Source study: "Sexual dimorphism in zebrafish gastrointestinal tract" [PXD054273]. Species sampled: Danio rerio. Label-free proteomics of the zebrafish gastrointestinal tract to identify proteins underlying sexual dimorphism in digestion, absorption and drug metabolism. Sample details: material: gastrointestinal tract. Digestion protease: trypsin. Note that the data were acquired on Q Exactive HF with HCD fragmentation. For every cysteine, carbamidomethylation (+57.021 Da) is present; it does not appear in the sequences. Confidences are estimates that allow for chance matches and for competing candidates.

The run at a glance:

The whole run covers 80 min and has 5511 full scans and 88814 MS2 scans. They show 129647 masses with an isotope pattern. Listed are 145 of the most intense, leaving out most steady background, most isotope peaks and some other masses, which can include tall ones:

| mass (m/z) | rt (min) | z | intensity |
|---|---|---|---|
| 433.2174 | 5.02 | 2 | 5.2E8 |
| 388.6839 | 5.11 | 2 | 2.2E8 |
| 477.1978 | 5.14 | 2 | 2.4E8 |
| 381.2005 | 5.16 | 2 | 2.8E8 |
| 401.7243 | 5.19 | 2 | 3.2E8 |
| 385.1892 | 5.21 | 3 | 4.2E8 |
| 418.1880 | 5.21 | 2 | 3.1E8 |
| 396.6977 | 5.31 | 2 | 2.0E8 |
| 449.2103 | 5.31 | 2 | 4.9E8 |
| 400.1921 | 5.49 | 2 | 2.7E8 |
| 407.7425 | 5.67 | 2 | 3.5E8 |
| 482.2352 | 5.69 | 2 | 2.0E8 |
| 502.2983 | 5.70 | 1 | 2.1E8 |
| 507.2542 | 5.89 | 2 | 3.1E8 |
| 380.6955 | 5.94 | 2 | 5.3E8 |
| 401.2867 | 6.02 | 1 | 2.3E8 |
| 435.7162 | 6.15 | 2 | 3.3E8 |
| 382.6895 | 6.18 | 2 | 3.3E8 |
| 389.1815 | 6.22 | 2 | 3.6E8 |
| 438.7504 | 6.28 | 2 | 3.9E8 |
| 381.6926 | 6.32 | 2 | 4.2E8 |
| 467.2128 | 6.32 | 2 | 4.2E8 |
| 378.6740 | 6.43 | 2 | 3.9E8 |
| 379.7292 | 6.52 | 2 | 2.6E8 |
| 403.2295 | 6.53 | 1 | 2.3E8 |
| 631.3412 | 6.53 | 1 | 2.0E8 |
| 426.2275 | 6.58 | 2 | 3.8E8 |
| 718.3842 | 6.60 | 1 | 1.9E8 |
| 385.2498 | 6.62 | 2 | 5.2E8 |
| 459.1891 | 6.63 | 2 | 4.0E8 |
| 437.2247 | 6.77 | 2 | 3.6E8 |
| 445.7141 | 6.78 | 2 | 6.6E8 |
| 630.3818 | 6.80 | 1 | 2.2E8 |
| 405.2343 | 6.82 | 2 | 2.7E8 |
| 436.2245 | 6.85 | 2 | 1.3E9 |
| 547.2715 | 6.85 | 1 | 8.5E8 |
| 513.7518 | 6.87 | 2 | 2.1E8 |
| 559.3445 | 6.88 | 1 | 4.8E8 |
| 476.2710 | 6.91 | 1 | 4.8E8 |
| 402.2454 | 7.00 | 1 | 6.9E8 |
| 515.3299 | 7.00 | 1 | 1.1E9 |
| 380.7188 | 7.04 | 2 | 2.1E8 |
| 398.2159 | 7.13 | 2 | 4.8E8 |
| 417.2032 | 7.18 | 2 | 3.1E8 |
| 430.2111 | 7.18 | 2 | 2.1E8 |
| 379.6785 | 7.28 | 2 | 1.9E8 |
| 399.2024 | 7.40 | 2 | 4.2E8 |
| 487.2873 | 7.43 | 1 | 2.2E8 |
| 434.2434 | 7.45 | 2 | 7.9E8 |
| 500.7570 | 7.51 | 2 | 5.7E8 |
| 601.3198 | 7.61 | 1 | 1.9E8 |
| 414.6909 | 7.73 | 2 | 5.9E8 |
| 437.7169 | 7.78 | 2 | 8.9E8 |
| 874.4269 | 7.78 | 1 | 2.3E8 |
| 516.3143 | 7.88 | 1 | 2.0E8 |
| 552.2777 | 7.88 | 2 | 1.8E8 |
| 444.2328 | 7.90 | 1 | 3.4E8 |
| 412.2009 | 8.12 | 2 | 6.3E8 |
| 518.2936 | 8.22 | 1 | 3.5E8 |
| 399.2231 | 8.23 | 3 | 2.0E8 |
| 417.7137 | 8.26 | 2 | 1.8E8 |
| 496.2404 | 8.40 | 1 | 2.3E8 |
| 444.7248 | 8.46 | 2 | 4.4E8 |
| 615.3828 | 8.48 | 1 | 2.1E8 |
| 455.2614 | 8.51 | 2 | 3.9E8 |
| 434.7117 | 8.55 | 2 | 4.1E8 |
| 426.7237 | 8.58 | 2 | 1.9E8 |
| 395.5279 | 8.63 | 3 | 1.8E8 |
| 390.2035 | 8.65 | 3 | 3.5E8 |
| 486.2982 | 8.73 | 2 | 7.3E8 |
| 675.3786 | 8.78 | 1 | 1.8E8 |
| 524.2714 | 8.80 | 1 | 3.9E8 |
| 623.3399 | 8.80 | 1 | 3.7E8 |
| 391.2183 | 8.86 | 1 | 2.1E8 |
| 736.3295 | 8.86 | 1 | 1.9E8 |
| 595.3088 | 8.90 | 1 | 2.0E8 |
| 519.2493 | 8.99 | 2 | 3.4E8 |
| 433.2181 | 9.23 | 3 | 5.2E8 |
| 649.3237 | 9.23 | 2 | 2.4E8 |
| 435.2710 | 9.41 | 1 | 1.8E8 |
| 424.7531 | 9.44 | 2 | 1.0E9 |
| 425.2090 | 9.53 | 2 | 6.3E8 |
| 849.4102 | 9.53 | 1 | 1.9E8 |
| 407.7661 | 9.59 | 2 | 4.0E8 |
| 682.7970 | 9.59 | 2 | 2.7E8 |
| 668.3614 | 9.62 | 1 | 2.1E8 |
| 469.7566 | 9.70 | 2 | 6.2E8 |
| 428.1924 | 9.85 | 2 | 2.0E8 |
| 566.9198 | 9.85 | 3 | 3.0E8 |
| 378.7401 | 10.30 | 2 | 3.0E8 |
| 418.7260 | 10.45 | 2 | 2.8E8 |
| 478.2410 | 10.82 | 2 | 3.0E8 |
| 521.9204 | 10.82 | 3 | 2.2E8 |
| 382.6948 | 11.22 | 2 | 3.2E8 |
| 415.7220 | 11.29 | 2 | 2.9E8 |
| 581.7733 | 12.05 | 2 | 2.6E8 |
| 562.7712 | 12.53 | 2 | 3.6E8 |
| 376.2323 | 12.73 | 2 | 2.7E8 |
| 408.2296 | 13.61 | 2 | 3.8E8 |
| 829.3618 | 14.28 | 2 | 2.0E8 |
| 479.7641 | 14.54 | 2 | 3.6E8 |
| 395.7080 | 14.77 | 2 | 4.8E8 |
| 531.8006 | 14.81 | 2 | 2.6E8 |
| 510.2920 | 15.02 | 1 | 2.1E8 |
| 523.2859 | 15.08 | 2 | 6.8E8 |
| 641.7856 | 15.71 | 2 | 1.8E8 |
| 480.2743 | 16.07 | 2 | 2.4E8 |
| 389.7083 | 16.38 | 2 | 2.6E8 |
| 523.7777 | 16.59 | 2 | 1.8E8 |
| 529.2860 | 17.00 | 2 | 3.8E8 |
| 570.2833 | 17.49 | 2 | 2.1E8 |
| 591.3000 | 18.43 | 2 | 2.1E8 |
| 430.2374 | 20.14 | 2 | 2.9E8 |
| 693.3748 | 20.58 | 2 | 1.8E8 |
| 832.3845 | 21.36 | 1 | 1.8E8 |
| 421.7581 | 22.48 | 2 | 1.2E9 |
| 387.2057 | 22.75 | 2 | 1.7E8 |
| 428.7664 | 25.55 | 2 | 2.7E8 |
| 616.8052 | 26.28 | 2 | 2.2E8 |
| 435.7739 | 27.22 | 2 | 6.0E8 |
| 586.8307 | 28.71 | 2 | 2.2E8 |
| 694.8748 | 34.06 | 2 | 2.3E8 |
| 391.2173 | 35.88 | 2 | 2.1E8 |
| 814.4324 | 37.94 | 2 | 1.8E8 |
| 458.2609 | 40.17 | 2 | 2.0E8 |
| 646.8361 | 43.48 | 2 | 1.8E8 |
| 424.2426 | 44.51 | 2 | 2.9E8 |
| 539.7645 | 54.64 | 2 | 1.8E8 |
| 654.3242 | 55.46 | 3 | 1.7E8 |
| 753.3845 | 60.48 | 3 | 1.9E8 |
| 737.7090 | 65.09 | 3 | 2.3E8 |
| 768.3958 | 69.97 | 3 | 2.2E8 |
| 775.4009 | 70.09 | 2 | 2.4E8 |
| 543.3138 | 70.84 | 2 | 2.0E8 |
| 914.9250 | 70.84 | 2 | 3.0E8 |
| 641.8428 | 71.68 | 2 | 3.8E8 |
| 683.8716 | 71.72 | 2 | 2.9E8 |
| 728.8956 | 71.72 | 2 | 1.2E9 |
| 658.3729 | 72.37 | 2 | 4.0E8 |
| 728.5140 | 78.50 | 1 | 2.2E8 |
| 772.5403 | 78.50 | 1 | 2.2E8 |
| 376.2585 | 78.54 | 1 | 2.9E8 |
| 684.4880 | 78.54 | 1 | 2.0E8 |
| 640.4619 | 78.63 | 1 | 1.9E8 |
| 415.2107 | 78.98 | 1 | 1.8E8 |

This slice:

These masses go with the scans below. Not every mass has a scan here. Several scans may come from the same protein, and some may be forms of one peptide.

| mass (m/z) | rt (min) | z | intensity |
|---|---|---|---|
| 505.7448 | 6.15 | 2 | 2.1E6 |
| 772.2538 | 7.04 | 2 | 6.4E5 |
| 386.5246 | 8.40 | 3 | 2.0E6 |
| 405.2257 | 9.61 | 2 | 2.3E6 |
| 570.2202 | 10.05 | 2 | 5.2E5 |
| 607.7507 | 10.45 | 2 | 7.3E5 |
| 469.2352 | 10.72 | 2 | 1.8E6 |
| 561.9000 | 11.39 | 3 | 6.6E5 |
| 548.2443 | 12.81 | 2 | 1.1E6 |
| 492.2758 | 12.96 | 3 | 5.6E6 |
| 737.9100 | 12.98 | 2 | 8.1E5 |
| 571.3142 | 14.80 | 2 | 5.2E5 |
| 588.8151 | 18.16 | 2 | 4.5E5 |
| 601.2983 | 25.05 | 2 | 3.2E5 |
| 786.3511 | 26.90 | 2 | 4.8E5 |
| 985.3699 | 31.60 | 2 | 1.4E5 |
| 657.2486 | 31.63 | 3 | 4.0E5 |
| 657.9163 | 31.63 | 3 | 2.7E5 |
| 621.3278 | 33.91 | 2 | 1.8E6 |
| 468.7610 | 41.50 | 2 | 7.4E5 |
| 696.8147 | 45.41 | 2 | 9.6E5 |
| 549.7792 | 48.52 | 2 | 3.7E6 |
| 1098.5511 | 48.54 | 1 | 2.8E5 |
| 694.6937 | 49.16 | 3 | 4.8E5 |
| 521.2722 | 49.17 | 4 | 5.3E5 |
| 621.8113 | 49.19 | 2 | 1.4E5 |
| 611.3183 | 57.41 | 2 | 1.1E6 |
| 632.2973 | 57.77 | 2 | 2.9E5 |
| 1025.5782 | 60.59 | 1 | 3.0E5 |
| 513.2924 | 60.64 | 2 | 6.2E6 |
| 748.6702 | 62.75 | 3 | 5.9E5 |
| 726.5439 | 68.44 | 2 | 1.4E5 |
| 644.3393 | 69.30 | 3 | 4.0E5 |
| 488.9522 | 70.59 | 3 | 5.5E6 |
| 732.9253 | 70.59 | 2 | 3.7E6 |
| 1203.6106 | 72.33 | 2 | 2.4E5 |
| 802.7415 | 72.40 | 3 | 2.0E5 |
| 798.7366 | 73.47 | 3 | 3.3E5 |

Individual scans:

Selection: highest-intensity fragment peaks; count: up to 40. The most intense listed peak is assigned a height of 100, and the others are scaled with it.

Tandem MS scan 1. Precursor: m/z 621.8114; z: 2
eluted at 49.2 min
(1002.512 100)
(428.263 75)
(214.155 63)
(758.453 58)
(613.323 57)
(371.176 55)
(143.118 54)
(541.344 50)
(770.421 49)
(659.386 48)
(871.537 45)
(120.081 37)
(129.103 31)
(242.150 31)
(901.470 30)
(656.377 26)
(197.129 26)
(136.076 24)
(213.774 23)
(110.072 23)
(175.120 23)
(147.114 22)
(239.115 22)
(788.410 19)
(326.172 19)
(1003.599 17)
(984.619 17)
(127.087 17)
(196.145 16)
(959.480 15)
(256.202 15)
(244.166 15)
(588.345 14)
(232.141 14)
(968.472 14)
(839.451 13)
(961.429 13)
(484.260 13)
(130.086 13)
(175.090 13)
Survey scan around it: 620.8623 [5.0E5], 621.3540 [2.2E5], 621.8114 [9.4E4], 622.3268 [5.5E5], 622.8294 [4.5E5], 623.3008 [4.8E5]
Possible sequences:
1. (pyro)-QITM(ox)NDLPVGR 0.99
Protein: thioredoxin-dependent peroxiredoxin (prdx4, A3KP44)
Interpreted peaks: 175.120 = y1, 197.129 = a2, 232.141 = y2, 326.172 = b3, 428.263 = y4, 541.344 = y5, 656.377 = y6, 770.421 = y7

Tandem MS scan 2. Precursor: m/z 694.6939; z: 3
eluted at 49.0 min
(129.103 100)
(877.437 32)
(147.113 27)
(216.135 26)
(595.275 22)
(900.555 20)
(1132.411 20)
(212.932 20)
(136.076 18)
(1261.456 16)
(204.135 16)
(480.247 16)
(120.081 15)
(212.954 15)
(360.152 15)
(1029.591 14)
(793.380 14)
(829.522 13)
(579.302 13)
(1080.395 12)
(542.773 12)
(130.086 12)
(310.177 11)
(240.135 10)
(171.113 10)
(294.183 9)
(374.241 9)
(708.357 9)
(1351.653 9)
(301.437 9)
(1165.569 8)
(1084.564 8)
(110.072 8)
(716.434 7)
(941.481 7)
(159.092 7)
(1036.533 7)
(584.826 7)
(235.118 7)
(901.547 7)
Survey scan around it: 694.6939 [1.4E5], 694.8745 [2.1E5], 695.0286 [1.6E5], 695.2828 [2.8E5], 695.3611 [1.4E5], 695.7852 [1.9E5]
Possible sequences:
1. ISKPAPHWEGTAVIN(deam)GEFK 0.99
Protein: thioredoxin-dependent peroxiredoxin (prdx4, A3KP44)
Interpreted peaks: 110.072 = immonium H, 120.081 = immonium F, 129.103 = y1-H2O, 130.086 = y1-NH3, 147.113 = y1, 159.092 = immonium W, 294.183 = y2, 480.247 = y4, 595.275 = y5, 708.357 = y6, 793.380 = y14²⁺, 877.437 = y16²⁺, 941.481 = y17²⁺, 1036.533 = y10, 1165.569 = y11, 1351.653 = y12

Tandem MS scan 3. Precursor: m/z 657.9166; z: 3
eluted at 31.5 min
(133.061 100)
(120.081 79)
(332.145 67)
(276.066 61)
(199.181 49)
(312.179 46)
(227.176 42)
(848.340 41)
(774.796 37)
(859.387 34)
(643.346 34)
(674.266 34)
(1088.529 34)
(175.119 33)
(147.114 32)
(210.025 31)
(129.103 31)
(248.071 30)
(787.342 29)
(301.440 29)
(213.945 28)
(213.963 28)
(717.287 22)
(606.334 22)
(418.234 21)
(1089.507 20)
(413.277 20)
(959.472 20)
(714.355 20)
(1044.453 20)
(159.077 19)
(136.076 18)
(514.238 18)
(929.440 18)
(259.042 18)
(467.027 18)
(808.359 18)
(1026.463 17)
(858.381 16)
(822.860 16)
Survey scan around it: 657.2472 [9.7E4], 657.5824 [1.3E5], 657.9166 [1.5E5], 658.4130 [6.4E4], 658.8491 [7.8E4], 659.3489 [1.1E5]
Possible sequences:
1. DCFDGSDEDAALCSDHR as its M+2 isotope 0.99
Protein: Low-density lipoprotein receptor-related protein 2 (lrp2b, A0A8M9Q8X3)
Interpreted peaks: 120.081 = immonium F, 175.119 = y1, 248.071 = a2, 276.066 = b2, 312.179 = y2, 514.238 = y4, 674.266 = y5, 787.342 = y6, 858.381 = y7, 859.387 = y7 13C, 929.440 = y8, 1044.453 = y9

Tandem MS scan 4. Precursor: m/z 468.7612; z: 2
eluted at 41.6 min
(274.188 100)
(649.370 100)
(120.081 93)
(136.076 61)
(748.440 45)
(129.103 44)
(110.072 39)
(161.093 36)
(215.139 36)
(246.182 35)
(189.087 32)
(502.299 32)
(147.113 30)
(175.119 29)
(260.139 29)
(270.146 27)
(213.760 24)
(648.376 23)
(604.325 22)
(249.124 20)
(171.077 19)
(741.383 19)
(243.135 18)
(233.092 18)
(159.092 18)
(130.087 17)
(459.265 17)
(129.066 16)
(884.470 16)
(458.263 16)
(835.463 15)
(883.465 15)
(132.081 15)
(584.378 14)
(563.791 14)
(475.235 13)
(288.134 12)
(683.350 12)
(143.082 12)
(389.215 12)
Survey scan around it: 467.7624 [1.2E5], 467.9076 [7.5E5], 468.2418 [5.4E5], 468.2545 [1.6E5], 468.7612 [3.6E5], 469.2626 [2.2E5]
Possible sequences:
1. TSVFIDVR 0.99
Protein: Low-density lipoprotein receptor-related protein 2 (lrp2b, A0A8M9Q8X3)
Interpreted peaks: 120.081 = immonium F, 161.093 = a2, 171.077 = b2-H2O, 175.119 = y1, 189.087 = b2, 270.146 = b3-H2O, 274.188 = y2, 389.215 = y3, 502.299 = y4, 649.370 = y5, 748.440 = y6, 835.463 = y7

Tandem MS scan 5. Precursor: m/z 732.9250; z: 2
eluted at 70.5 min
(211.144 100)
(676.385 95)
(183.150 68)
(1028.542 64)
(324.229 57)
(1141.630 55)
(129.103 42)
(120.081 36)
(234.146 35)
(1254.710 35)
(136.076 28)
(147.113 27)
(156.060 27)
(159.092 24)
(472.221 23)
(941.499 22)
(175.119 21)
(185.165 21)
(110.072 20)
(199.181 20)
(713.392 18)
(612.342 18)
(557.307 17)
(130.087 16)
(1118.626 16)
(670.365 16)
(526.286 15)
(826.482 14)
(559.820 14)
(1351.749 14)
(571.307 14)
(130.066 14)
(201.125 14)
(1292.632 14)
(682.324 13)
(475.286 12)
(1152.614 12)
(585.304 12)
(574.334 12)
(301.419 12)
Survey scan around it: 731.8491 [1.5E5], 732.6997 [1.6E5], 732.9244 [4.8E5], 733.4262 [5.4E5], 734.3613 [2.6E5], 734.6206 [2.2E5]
Possible sequences:
1. IPLLSDLTHQISK 0.99
Protein: thioredoxin-dependent peroxiredoxin (prdx4, A3KP44)
Interpreted peaks: 110.072 = immonium H, 129.103 = y1-H2O, 130.087 = y1-NH3, 147.113 = y1, 183.150 = a2, 201.125 = LS internal, 211.144 = b2, 234.146 = y2, 324.229 = b3, 475.286 = y4, 526.286 = PLLSD internal, 559.820 = b10²⁺, 612.342 = y5, 676.385 = y12²⁺, 713.392 = y6, 826.482 = y7, 941.499 = y8, 1028.542 = y9, 1118.626 = b10, 1141.630 = y10, 1254.710 = y11, 1351.749 = y12

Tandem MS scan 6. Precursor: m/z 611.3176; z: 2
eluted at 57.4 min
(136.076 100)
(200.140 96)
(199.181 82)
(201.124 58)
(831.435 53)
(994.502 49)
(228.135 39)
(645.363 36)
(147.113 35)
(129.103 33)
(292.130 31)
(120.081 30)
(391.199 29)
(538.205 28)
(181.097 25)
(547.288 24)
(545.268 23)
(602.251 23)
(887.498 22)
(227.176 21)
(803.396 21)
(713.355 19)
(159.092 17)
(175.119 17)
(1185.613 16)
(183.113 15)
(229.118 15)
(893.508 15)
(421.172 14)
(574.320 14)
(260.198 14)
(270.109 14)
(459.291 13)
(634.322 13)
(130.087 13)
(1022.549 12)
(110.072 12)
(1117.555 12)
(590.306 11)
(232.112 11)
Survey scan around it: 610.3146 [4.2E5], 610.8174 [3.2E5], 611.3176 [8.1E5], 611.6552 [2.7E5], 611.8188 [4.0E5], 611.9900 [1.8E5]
Possible sequences:
1. NLYWADAQLK 0.99
Protein: Low-density lipoprotein receptor-related protein 2 (lrp2b, A0A8M9Q8X3)
Interpreted peaks: 129.103 = y1-H2O, 130.087 = y1-NH3, 136.076 = immonium Y, 147.113 = y1, 159.092 = immonium W, 200.140 = a2, 228.135 = b2, 260.198 = y2, 391.199 = b3, 459.291 = y4, 574.320 = y5, 645.363 = y6, 831.435 = y7, 994.502 = y8

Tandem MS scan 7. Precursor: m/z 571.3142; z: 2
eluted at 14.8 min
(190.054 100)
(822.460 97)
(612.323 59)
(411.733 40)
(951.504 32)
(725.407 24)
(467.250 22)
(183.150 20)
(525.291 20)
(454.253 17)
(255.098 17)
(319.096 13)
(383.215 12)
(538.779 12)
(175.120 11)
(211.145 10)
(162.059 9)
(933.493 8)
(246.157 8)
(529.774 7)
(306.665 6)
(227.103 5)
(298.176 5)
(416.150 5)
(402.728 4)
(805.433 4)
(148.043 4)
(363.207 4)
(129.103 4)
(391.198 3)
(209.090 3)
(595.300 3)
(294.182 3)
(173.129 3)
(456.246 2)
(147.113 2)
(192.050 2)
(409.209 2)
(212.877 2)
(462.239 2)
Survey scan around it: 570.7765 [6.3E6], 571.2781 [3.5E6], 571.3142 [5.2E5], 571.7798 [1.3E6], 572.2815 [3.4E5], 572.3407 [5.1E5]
Possible sequences:
1. LSDLTHQISK 0.20
2. DPPVTRISEK 0.10
3. another sequence or form 0.70
The evidence is split between these peptides.
Protein: thioredoxin-dependent peroxiredoxin (prdx4, A3KP44), if the peptide is right
Interpreted peaks for the first candidate: 129.103 = y1-H2O, 147.113 = y1, 173.129 = a2

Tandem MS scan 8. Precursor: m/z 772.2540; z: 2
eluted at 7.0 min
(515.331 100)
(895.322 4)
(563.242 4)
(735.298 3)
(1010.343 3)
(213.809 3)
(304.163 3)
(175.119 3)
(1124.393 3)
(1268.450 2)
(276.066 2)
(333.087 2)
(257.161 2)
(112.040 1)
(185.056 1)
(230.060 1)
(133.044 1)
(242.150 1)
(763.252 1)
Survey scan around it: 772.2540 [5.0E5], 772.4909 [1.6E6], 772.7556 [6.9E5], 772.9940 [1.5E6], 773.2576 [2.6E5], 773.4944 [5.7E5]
Possible sequences:
1. CDGSNDCGDGSDER 0.99
Protein: Low-density lipoprotein receptor-related protein 2 (lrp2b, A0A8M9Q8X3)
Interpreted peaks: 133.044 = a1, 175.119 = y1, 276.066 = b2, 304.163 = y2, 333.087 = b3, 563.242 = y5, 735.298 = y7, 763.252 = precursor-H2O²⁺, 895.322 = y8, 1010.343 = y9, 1124.393 = y10, 1268.450 = y12

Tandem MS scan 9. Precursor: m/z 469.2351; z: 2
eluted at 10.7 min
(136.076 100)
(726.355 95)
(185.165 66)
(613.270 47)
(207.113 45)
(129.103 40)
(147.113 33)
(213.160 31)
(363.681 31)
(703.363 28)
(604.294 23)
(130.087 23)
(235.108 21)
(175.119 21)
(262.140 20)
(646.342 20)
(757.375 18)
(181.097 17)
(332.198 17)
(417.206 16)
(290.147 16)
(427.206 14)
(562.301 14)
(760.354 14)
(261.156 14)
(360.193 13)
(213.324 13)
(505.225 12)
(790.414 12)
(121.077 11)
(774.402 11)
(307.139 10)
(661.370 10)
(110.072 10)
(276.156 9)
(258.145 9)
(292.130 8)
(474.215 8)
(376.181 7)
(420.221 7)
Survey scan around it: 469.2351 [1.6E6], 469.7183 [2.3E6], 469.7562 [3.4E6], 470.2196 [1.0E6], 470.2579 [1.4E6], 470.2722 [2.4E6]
Possible sequences:
1. AYVVEDNK 0.99
Protein: Trafficking protein particle complex subunit 8 isoform X1 (trappc8, A0AA58BSJ9)
Interpreted peaks: 129.103 = y1-H2O, 130.087 = y1-NH3, 136.076 = immonium Y, 147.113 = y1, 207.113 = a2, 235.108 = b2, 261.156 = y2, 376.181 = y3, 505.225 = y4, 604.294 = y5, 703.363 = y6

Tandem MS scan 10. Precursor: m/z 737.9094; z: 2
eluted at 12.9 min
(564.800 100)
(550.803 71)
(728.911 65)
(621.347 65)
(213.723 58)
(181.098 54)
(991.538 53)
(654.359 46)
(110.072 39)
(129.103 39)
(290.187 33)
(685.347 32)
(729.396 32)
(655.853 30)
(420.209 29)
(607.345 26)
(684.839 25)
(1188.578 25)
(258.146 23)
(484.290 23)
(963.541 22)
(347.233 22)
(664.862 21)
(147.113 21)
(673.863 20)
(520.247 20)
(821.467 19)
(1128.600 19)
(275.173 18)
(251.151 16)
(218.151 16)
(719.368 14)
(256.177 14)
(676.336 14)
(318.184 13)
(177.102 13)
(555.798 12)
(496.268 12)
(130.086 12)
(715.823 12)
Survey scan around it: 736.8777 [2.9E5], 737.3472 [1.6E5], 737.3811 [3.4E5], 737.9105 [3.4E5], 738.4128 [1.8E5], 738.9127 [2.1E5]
Possible sequences:
1. RVPVSDHSLHLSK 0.99
Protein: thioredoxin-dependent peroxiredoxin (prdx4, A3KP44)
Interpreted peaks: 110.072 = immonium H, 129.103 = y1-H2O, 130.086 = y1-NH3, 147.113 = y1, 251.151 = LH internal, 256.177 = b2, 347.233 = y3, 484.290 = y4, 496.268 = b9²⁺, 555.798 = b10-H2O²⁺, 564.800 = b10²⁺, 621.347 = b11²⁺, 654.359 = b6, 655.853 = b12-H2O²⁺, 664.862 = b12²⁺, 728.911 = precursor-H2O²⁺, 729.396 = precursor-NH3²⁺, 821.467 = y7, 963.541 = a9, 991.538 = b9, 1128.600 = b10

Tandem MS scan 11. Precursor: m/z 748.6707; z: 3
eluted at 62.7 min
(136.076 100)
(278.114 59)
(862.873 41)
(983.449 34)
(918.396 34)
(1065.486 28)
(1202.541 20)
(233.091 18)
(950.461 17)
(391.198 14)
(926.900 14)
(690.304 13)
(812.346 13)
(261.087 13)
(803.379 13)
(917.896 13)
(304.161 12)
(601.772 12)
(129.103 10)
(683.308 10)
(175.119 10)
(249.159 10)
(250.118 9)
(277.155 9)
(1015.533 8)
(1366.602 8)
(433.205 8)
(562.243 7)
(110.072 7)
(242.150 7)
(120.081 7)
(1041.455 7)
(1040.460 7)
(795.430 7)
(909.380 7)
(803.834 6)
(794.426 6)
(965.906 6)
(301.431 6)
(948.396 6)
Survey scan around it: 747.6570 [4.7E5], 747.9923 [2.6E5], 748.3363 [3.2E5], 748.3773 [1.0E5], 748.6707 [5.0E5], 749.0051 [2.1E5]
Possible sequences:
1. YNLQTEEYHDFLQEEER as its M+1 isotope 0.99
Protein: Low-density lipoprotein receptor-related protein 2 (lrp2b, A0A8M9Q8X3)
Interpreted peaks: 110.072 = immonium H, 120.081 = immonium F, 136.076 = immonium Y, 175.119 = y1, 242.150 = LQ internal, 250.118 = a2, 261.087 = b2-NH3, 278.114 = b2, 304.161 = y2, 391.198 = b3, 433.205 = y3, 562.243 = y4, 601.772 = y9²⁺, 683.308 = y10²⁺, 690.304 = y5, 803.379 = y6, 803.834 = y12-NH3²⁺, 812.346 = y12²⁺, 862.873 = y13²⁺, 917.896 = y14-H2O²⁺, 918.396 = y14-NH3²⁺, 926.900 = y14²⁺, 950.461 = y7, 983.449 = y15²⁺, 1040.460 = y16²⁺, 1041.455 = b8, 1065.486 = y8, 1202.541 = y9

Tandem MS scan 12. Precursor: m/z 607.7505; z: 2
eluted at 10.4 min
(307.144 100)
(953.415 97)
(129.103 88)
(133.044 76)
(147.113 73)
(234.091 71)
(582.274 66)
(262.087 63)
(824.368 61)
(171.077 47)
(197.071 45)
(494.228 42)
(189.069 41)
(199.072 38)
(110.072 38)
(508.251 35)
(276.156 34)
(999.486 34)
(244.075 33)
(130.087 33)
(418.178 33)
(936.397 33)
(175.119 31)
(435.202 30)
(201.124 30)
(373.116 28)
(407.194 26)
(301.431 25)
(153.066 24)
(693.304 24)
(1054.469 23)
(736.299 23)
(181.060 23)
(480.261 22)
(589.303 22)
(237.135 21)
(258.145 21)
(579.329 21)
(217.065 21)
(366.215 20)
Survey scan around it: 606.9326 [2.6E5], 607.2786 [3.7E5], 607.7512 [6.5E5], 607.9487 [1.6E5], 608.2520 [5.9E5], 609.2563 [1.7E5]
Possible sequences:
1. CTENQFQCK 0.99
Protein: Low-density lipoprotein receptor-related protein 2 (lrp2b, A0A8M9Q8X3)
Interpreted peaks: 129.103 = y1-H2O, 130.087 = y1-NH3, 133.044 = a1, 147.113 = y1, 234.091 = a2, 244.075 = b2-H2O, 262.087 = b2, 307.144 = y2, 373.116 = b3-H2O, 418.178 = y3-NH3, 435.202 = y3, 582.274 = y4, 693.304 = y5-NH3, 824.368 = y6, 936.397 = y7-NH3, 953.415 = y7, 1054.469 = y8

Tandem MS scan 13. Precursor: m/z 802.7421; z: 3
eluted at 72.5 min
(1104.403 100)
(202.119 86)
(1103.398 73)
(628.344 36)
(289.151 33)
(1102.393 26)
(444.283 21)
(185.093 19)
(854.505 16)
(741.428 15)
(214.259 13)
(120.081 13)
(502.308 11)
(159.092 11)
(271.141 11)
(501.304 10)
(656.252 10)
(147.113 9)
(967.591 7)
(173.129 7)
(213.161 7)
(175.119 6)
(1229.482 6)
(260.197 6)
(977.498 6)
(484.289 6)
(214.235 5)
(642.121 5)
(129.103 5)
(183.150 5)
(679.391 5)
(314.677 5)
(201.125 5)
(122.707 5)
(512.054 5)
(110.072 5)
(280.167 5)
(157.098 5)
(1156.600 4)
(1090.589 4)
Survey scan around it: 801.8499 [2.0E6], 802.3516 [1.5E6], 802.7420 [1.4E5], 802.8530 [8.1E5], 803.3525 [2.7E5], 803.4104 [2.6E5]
Possible sequences:
1. AGTGNQCEAEGPGPLLLLPENIR 0.90
Protein: Low-density lipoprotein receptor-related protein 2 (lrp2b, A0A8M9Q8X3)
Interpreted peaks: 175.119 = y1, 202.119 = a3, 314.677 = y5²⁺, 628.344 = y5, 741.428 = y6, 854.505 = y7, 967.591 = y8, 1229.482 = b13

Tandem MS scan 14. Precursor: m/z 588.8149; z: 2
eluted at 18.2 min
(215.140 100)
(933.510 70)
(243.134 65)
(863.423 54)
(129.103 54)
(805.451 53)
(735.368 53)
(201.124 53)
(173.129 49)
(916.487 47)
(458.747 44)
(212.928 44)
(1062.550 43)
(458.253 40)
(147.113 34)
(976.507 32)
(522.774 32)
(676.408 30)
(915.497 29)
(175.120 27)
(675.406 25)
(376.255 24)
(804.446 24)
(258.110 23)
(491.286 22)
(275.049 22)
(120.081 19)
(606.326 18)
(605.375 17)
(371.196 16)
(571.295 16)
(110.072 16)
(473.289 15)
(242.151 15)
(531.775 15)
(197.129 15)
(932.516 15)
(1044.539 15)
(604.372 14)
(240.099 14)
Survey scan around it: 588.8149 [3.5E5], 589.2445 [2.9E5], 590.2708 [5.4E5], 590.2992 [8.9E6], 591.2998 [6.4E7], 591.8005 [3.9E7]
Possible sequences:
1. SLLQEQTTTR 0.99
Protein: Keratin 4 (krt4, F1QK60) (or a close relative)
Interpreted peaks: 173.129 = a2, 175.120 = y1, 201.124 = b2, 371.196 = LQE internal, 606.326 = y5, 735.368 = y6, 863.423 = y7, 976.507 = y8

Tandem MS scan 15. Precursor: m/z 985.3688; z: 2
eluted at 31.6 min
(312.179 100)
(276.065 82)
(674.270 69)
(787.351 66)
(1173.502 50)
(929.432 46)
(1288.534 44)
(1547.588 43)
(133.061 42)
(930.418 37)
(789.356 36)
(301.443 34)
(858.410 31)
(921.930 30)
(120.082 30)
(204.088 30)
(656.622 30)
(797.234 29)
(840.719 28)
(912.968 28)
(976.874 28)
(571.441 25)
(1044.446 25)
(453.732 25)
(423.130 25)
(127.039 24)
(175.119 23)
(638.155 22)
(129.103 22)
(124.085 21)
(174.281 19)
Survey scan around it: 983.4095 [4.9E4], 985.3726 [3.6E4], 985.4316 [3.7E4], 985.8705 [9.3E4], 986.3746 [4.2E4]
Possible sequences:
1. DCFDGSDEDAALCSDHR 0.99
Protein: Low-density lipoprotein receptor-related protein 2 (lrp2b, A0A8M9Q8X3)
Interpreted peaks: 120.082 = immonium F, 175.119 = y1, 276.065 = b2, 312.179 = y2, 423.130 = b3, 674.270 = y5, 787.351 = y6, 797.234 = b7, 929.432 = y8, 976.874 = precursor-NH3²⁺, 1044.446 = y9, 1173.502 = y10, 1288.534 = y11, 1547.588 = y14

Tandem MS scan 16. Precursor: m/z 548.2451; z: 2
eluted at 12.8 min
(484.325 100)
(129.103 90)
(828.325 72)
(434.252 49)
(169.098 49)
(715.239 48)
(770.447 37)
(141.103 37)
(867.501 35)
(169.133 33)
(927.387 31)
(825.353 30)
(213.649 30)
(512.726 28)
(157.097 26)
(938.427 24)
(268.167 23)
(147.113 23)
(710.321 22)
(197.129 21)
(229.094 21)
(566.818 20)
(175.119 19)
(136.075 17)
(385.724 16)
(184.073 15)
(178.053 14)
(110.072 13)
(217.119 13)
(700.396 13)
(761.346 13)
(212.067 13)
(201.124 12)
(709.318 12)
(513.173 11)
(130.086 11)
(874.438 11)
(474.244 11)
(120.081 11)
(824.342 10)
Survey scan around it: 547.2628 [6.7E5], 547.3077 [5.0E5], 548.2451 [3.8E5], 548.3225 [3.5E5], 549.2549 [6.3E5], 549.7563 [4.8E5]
Possible sequences: unidentified

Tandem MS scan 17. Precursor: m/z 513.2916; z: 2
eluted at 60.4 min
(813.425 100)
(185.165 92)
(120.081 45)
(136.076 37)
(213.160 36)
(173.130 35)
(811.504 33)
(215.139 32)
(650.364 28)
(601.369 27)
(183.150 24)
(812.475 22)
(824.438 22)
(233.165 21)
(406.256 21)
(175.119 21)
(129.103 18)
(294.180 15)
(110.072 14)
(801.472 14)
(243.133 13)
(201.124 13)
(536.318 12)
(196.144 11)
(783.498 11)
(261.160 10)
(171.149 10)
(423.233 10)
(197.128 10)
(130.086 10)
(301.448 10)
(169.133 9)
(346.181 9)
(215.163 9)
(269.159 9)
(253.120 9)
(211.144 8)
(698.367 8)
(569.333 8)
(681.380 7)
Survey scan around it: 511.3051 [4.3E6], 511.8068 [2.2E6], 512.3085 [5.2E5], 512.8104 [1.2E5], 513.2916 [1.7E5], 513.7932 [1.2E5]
Possible sequences:
1. VIYNLFTR 0.98
Protein: Actopaxin (parvaa, Q6DRM4)
Interpreted peaks: 120.081 = immonium F, 136.076 = immonium Y, 175.119 = y1, 185.165 = a2, 213.160 = b2, 233.165 = LF-CO internal, 261.160 = LF internal, 423.233 = y3, 536.318 = y4, 650.364 = y5, 813.425 = y6

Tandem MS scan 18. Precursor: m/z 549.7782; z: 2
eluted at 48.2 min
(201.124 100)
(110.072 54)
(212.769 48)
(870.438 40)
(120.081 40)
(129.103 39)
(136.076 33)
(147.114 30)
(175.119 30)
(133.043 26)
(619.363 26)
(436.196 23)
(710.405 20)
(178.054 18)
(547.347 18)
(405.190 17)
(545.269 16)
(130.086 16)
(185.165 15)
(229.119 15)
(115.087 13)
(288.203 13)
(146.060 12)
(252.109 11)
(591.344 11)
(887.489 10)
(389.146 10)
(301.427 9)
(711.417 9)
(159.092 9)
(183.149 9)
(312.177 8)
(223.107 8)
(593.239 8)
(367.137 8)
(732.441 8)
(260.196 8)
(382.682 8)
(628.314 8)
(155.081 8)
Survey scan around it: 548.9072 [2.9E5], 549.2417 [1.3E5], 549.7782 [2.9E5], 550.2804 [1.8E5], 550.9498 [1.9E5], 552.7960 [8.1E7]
Possible sequences:
1. DICYTSVLK 0.99
Protein: Phosphoglycerate mutase (pgam1a, Q7SZR4)
Interpreted peaks: 129.103 = y1-H2O, 130.086 = y1-NH3, 133.043 = immonium C(cam), 136.076 = immonium Y, 147.114 = y1, 201.124 = a2, 229.119 = b2, 260.196 = y2, 389.146 = b3, 547.347 = y5, 710.405 = y6, 870.438 = y7

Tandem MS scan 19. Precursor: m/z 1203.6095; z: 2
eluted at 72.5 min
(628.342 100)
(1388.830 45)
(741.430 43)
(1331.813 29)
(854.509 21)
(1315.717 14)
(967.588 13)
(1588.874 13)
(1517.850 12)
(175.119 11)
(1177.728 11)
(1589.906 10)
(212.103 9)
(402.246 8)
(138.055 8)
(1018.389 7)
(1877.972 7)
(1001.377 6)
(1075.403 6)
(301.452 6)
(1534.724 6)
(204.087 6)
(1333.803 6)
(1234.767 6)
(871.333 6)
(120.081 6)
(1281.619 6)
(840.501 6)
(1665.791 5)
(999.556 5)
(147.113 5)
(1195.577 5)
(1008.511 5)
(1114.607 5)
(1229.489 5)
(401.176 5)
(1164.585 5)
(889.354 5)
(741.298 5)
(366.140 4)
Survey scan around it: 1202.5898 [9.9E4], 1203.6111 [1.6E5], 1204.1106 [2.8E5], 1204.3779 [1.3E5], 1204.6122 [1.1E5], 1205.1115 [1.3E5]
Same neutral mass as scan 13, in a different charge state and at about the same time. Recurring here: that scan's b13, y1, y5, y6, y7 and y8.
Possible sequences:
1. AGTGNQCEAEGPGPLLLLPENIR 0.99
Protein: Low-density lipoprotein receptor-related protein 2 (lrp2b, A0A8M9Q8X3)
Interpreted peaks: 175.119 = y1, 212.103 = b3-H2O, 401.176 = b5, 402.246 = y3, 628.342 = y5, 741.430 = y6, 854.509 = y7, 871.333 = b9-H2O, 889.354 = b9, 967.588 = y8, 1001.377 = b10-NH3, 1018.389 = b10, 1075.403 = b11, 1177.728 = y10, 1229.489 = b13, 1234.767 = y11, 1331.813 = y12, 1388.830 = y13, 1517.850 = y14, 1534.724 = b16-H2O, 1665.791 = b17, 1877.972 = y17

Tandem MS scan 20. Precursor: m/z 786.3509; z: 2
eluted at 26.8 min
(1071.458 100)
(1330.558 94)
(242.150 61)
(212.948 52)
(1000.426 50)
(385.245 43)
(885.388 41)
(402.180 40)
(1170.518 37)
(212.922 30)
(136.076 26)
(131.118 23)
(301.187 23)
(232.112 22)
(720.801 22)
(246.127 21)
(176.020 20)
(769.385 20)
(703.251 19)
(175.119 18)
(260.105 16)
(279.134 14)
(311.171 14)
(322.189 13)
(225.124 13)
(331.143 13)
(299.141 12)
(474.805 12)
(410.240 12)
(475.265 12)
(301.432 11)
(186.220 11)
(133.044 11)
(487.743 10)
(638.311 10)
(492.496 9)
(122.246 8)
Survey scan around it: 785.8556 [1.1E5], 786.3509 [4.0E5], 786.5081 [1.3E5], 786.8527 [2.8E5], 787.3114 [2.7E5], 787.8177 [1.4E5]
Possible sequences:
1. IQCVADCSSTQFR 0.99
Protein: Low-density lipoprotein receptor-related protein 2 (lrp2b, A0A8M9Q8X3)
Interpreted peaks: 133.044 = immonium C(cam), 175.119 = y1, 225.124 = b2-NH3, 232.112 = CV-CO internal, 242.150 = b2, 260.105 = CV internal, 322.189 = y2, 331.143 = CVA internal, 402.180 = b3, 720.801 = y12-H2O²⁺, 885.388 = y7, 1000.426 = y8, 1071.458 = y9, 1170.518 = y10, 1330.558 = y11

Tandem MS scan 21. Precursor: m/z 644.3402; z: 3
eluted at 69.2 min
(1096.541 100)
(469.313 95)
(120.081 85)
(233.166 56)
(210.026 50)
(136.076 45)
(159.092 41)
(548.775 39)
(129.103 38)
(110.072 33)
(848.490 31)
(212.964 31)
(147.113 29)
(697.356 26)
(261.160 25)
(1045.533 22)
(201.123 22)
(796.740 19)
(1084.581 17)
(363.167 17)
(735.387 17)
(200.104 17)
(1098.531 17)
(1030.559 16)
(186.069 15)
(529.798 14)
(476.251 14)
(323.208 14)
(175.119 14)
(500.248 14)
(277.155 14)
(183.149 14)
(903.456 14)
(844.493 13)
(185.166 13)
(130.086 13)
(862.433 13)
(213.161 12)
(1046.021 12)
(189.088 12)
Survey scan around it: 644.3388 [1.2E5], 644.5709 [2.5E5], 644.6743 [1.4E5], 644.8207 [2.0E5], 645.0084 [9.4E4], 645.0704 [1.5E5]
Possible sequences:
1. IFAQYLVPHNLETTER 0.90
Protein: PDS5 cohesin-associated factor B (pds5b, A0A0R4IP12)
Interpreted peaks: 110.072 = immonium H, 120.081 = immonium F, 136.076 = immonium Y, 175.119 = y1, 233.166 = a2, 261.160 = b2, 363.167 = AQY internal, 476.251 = AQYL internal, 500.248 = y8²⁺, 548.775 = y9²⁺, 862.433 = y7, 1096.541 = y9

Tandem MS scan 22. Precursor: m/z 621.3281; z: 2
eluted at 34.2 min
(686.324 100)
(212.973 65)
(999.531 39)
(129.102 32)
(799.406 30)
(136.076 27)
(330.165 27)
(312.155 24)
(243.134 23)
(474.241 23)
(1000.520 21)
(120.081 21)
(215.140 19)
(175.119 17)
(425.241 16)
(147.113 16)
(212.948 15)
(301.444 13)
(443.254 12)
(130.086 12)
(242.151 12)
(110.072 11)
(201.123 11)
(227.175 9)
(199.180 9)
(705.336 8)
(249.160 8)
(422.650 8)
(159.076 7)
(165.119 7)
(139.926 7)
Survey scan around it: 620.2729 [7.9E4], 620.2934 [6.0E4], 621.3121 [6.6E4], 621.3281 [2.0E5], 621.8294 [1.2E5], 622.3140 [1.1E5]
Possible sequences:
1. IESILPDGQNR 0.99
Protein: Low-density lipoprotein receptor-related protein 2 (lrp2b, A0A8M9Q8X3)
Interpreted peaks: 175.119 = y1, 199.180 = IL-CO internal, 201.123 = SI internal, 215.140 = a2, 227.175 = IL internal, 243.134 = b2, 312.155 = b3-H2O, 330.165 = b3, 425.241 = b4-H2O, 443.254 = b4, 474.241 = y4, 686.324 = y6, 799.406 = y7, 999.531 = y9

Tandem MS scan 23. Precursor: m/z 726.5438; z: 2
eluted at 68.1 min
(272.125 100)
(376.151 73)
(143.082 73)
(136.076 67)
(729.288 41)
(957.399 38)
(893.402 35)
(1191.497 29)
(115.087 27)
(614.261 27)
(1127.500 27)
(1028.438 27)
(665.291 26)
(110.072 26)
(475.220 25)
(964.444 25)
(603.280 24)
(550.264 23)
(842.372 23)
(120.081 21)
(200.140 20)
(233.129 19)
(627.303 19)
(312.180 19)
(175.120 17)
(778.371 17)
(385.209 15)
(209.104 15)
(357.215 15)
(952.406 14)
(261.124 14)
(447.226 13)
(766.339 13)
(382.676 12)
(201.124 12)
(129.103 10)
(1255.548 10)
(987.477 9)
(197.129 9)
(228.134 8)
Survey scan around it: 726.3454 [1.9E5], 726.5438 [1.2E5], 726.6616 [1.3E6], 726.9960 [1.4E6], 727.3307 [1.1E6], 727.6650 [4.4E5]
Possible sequences: unidentified

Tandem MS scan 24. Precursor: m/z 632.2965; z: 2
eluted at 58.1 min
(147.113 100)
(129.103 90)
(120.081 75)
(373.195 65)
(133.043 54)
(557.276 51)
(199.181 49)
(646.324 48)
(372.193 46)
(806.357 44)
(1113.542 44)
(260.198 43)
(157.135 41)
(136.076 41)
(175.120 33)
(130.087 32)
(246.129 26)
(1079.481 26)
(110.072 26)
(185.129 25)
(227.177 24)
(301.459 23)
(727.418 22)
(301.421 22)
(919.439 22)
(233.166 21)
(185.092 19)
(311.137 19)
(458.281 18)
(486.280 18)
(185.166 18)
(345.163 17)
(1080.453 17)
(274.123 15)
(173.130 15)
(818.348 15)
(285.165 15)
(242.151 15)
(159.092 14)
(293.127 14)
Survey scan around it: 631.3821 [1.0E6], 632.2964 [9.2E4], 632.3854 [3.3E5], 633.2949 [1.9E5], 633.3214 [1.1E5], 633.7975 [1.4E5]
Possible sequences:
1. ALCICPSEWK 0.95
Protein: Low-density lipoprotein receptor-related protein 2 (lrp2b, A0A8M9Q8X3)
Interpreted peaks: 129.103 = y1-H2O, 130.087 = y1-NH3, 133.043 = immonium C(cam), 147.113 = y1, 157.135 = a2, 159.092 = immonium W, 185.129 = b2, 345.163 = b3, 646.324 = y5, 806.357 = y6, 919.439 = y7, 1079.481 = y8

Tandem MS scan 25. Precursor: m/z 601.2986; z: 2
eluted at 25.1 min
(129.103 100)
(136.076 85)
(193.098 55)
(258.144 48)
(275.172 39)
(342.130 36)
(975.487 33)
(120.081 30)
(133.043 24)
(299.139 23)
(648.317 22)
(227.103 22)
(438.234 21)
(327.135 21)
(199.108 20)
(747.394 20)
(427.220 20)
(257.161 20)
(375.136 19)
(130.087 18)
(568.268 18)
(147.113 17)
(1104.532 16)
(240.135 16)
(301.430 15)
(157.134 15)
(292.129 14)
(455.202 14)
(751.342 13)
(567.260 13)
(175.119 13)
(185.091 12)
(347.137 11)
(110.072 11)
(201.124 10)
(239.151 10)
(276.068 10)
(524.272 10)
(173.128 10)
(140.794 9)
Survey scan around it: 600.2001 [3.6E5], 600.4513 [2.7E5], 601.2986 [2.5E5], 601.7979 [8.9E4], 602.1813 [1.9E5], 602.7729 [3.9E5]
Possible sequences:
1. PEDIVNCNLK 0.99
Protein: Actopaxin (parvaa, Q6DRM4)
Interpreted peaks: 129.103 = y1-H2O, 130.087 = y1-NH3, 133.043 = immonium C(cam), 147.113 = y1, 199.108 = a2, 227.103 = b2, 342.130 = b3, 648.317 = y5, 975.487 = y8, 1104.532 = y9

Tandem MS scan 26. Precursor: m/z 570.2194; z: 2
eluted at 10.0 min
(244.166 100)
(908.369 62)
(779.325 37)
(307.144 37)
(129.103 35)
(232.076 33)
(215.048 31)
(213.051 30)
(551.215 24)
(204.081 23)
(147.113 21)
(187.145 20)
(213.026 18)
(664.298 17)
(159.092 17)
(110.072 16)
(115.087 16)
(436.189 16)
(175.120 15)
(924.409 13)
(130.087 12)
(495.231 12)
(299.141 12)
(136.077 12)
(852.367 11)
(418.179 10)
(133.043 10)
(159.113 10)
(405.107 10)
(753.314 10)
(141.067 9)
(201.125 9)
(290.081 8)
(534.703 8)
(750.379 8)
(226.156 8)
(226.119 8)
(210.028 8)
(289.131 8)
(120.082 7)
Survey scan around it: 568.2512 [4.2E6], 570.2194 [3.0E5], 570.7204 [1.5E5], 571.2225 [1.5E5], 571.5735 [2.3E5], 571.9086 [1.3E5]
Possible sequences:
1. ACEDIDECK 0.99
Protein: Low-density lipoprotein receptor-related protein 2 (lrp2b, A0A8M9Q8X3)
Interpreted peaks: 129.103 = y1-H2O, 130.087 = y1-NH3, 133.043 = immonium C(cam), 147.113 = y1, 204.081 = a2, 232.076 = b2, 289.131 = y2-H2O, 307.144 = y2, 405.107 = CED internal, 418.179 = y3-H2O, 436.189 = y3, 534.703 = y8²⁺, 551.215 = y4, 664.298 = y5, 779.325 = y6, 908.369 = y7

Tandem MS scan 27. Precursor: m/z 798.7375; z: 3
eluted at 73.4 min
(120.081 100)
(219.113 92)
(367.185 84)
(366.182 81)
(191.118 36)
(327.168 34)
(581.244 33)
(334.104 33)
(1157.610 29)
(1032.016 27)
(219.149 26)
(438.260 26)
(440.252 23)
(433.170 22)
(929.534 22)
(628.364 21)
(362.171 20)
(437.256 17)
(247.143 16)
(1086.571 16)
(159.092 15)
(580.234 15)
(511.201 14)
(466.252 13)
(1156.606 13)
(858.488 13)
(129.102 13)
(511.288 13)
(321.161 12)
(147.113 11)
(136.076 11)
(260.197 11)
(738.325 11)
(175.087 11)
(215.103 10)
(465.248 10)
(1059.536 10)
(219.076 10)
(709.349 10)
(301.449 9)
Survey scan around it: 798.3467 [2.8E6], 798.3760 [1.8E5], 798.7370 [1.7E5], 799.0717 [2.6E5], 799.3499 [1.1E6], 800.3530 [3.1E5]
Possible sequences:
1. AFLPDVDDHNNNIAAAVELDIK 0.90
Protein: Low-density lipoprotein receptor-related protein 2 (lrp2b, A0A8M9Q8X3)
Interpreted peaks: 120.081 = immonium F, 129.102 = y1-H2O, 147.113 = y1, 191.118 = a2, 219.113 = b2, 260.197 = y2, 858.488 = y8, 929.534 = y9, 1032.016 = y19²⁺

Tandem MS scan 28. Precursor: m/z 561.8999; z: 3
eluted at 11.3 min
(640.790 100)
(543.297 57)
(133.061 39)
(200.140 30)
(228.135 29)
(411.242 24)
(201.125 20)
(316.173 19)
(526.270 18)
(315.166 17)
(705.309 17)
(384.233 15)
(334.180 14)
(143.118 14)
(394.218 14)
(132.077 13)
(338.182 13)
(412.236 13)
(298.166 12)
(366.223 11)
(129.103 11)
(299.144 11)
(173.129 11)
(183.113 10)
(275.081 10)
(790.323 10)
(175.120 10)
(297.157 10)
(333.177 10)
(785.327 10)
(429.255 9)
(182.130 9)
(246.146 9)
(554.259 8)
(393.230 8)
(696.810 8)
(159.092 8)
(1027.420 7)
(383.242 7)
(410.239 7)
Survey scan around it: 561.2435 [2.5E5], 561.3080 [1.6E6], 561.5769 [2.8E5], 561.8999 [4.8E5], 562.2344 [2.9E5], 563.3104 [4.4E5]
Possible sequences:
1. NCEPRPCSESEYR 0.99
Protein: Low-density lipoprotein receptor-related protein 2 (lrp2b, A0A8M9Q8X3)
Interpreted peaks: 175.120 = y1, 275.081 = b2, 338.182 = y2, 554.259 = y4, 640.790 = y10²⁺, 705.309 = y11²⁺, 785.327 = y12²⁺, 1027.420 = y8

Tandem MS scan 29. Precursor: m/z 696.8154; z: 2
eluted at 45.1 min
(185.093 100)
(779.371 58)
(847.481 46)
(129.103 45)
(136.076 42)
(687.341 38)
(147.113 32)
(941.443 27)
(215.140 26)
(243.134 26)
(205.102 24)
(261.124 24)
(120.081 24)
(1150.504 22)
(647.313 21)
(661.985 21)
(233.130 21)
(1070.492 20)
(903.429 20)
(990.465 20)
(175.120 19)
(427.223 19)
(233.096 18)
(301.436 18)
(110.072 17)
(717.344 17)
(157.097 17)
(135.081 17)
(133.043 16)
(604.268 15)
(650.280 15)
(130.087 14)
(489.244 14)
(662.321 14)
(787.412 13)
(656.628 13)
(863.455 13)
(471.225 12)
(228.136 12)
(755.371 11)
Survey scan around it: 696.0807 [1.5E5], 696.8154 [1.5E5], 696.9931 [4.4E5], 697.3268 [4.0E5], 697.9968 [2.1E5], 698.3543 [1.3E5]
Possible sequences:
1. IECSWLDGQER 0.99
Protein: Low-density lipoprotein receptor-related protein 2 (lrp2b, A0A8M9Q8X3)
Interpreted peaks: 133.043 = immonium C(cam), 175.120 = y1, 215.140 = a2, 243.134 = b2, 471.225 = y4-H2O, 489.244 = y4, 604.268 = y5, 717.344 = y6, 903.429 = y7, 990.465 = y8, 1150.504 = y9

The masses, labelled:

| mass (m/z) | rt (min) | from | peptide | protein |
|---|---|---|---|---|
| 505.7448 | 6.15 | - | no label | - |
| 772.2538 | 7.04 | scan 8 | CDGSNDCGDGSDER | lrp2b |
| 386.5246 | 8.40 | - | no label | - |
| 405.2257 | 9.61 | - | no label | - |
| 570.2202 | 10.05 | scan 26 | ACEDIDECK | lrp2b |
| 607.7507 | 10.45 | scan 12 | CTENQFQCK | lrp2b |
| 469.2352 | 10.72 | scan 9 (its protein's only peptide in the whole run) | AYVVEDNK | trappc8 (rests on one peptide) |
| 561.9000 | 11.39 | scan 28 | NCEPRPCSESEYR | lrp2b |
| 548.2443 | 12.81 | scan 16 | no label | - |
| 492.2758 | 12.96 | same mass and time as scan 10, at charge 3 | RVPVSDHSLHLSK | prdx4 |
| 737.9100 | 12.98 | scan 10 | RVPVSDHSLHLSK | prdx4 |
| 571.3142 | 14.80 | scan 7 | LSDLTHQISK (only a guess) | prdx4, if the peptide is right |
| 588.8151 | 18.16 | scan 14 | SLLQEQTTTR | krt4 (or a close relative) |
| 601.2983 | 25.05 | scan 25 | PEDIVNCNLK | parvaa |
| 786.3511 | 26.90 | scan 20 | IQCVADCSSTQFR | lrp2b |
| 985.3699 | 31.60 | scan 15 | DCFDGSDEDAALCSDHR | lrp2b |
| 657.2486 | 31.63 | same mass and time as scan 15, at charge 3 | DCFDGSDEDAALCSDHR | lrp2b |
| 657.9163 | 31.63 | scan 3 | DCFDGSDEDAALCSDHR as its M+2 isotope | lrp2b |
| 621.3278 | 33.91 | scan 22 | IESILPDGQNR | lrp2b |
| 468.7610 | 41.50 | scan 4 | TSVFIDVR | lrp2b |
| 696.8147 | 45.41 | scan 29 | IECSWLDGQER | lrp2b |
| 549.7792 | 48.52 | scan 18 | DICYTSVLK | pgam1a |
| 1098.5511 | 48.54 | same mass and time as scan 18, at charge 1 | DICYTSVLK | pgam1a |
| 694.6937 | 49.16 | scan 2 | ISKPAPHWEGTAVIN(deam)GEFK | prdx4 |
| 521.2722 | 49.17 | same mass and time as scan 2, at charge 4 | ISKPAPHWEGTAVIN(deam)GEFK | prdx4 |
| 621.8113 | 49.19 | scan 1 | (pyro)-QITM(ox)NDLPVGR | prdx4 |
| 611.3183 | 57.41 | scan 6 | NLYWADAQLK | lrp2b |
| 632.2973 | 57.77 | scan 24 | ALCICPSEWK | lrp2b |
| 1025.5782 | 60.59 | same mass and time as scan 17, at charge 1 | VIYNLFTR | parvaa |
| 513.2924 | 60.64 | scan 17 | VIYNLFTR | parvaa |
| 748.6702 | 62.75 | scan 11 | YNLQTEEYHDFLQEEER as its M+1 isotope | lrp2b |
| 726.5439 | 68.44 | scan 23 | no label | - |
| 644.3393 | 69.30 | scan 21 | IFAQYLVPHNLETTER | pds5b |
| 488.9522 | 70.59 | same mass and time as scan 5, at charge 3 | IPLLSDLTHQISK | prdx4 |
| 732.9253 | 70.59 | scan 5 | IPLLSDLTHQISK | prdx4 |
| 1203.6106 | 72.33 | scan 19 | AGTGNQCEAEGPGPLLLLPENIR | lrp2b |
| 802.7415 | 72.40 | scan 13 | AGTGNQCEAEGPGPLLLLPENIR | lrp2b |
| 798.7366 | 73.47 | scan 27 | AFLPDVDDHNNNIAAAVELDIK | lrp2b |

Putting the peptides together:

- Scans 1, 2, 5 and 10: 4 peptides of thioredoxin-dependent peroxiredoxin (prdx4, A3KP44). These scans cover residues 55-67, 70-88, 163-175 and 202-212 of its 260 residues. Scan 7 may belong here too.
- Scans 3, 4, 6, 8, 11, 12, 13, 15, 19, 20, 22, 24, 26, 27, 28 and 29: 14 peptides of Low-density lipoprotein receptor-related protein 2 (lrp2b, A0A8M9Q8X3). These scans cover residues 3142-3150, 3499-3511, 3570-3595, 3732-3758, 4032-4054, 4058-4074, 4109-4130, 4146-4155, 4201-4211, 4245-4255, 4257-4264 and 4389-4398 of its 4602 residues.
- Scans 17 and 25: 2 peptides of Actopaxin (parvaa, Q6DRM4). These scans cover residues 346-355 and 360-367 of its 372 residues.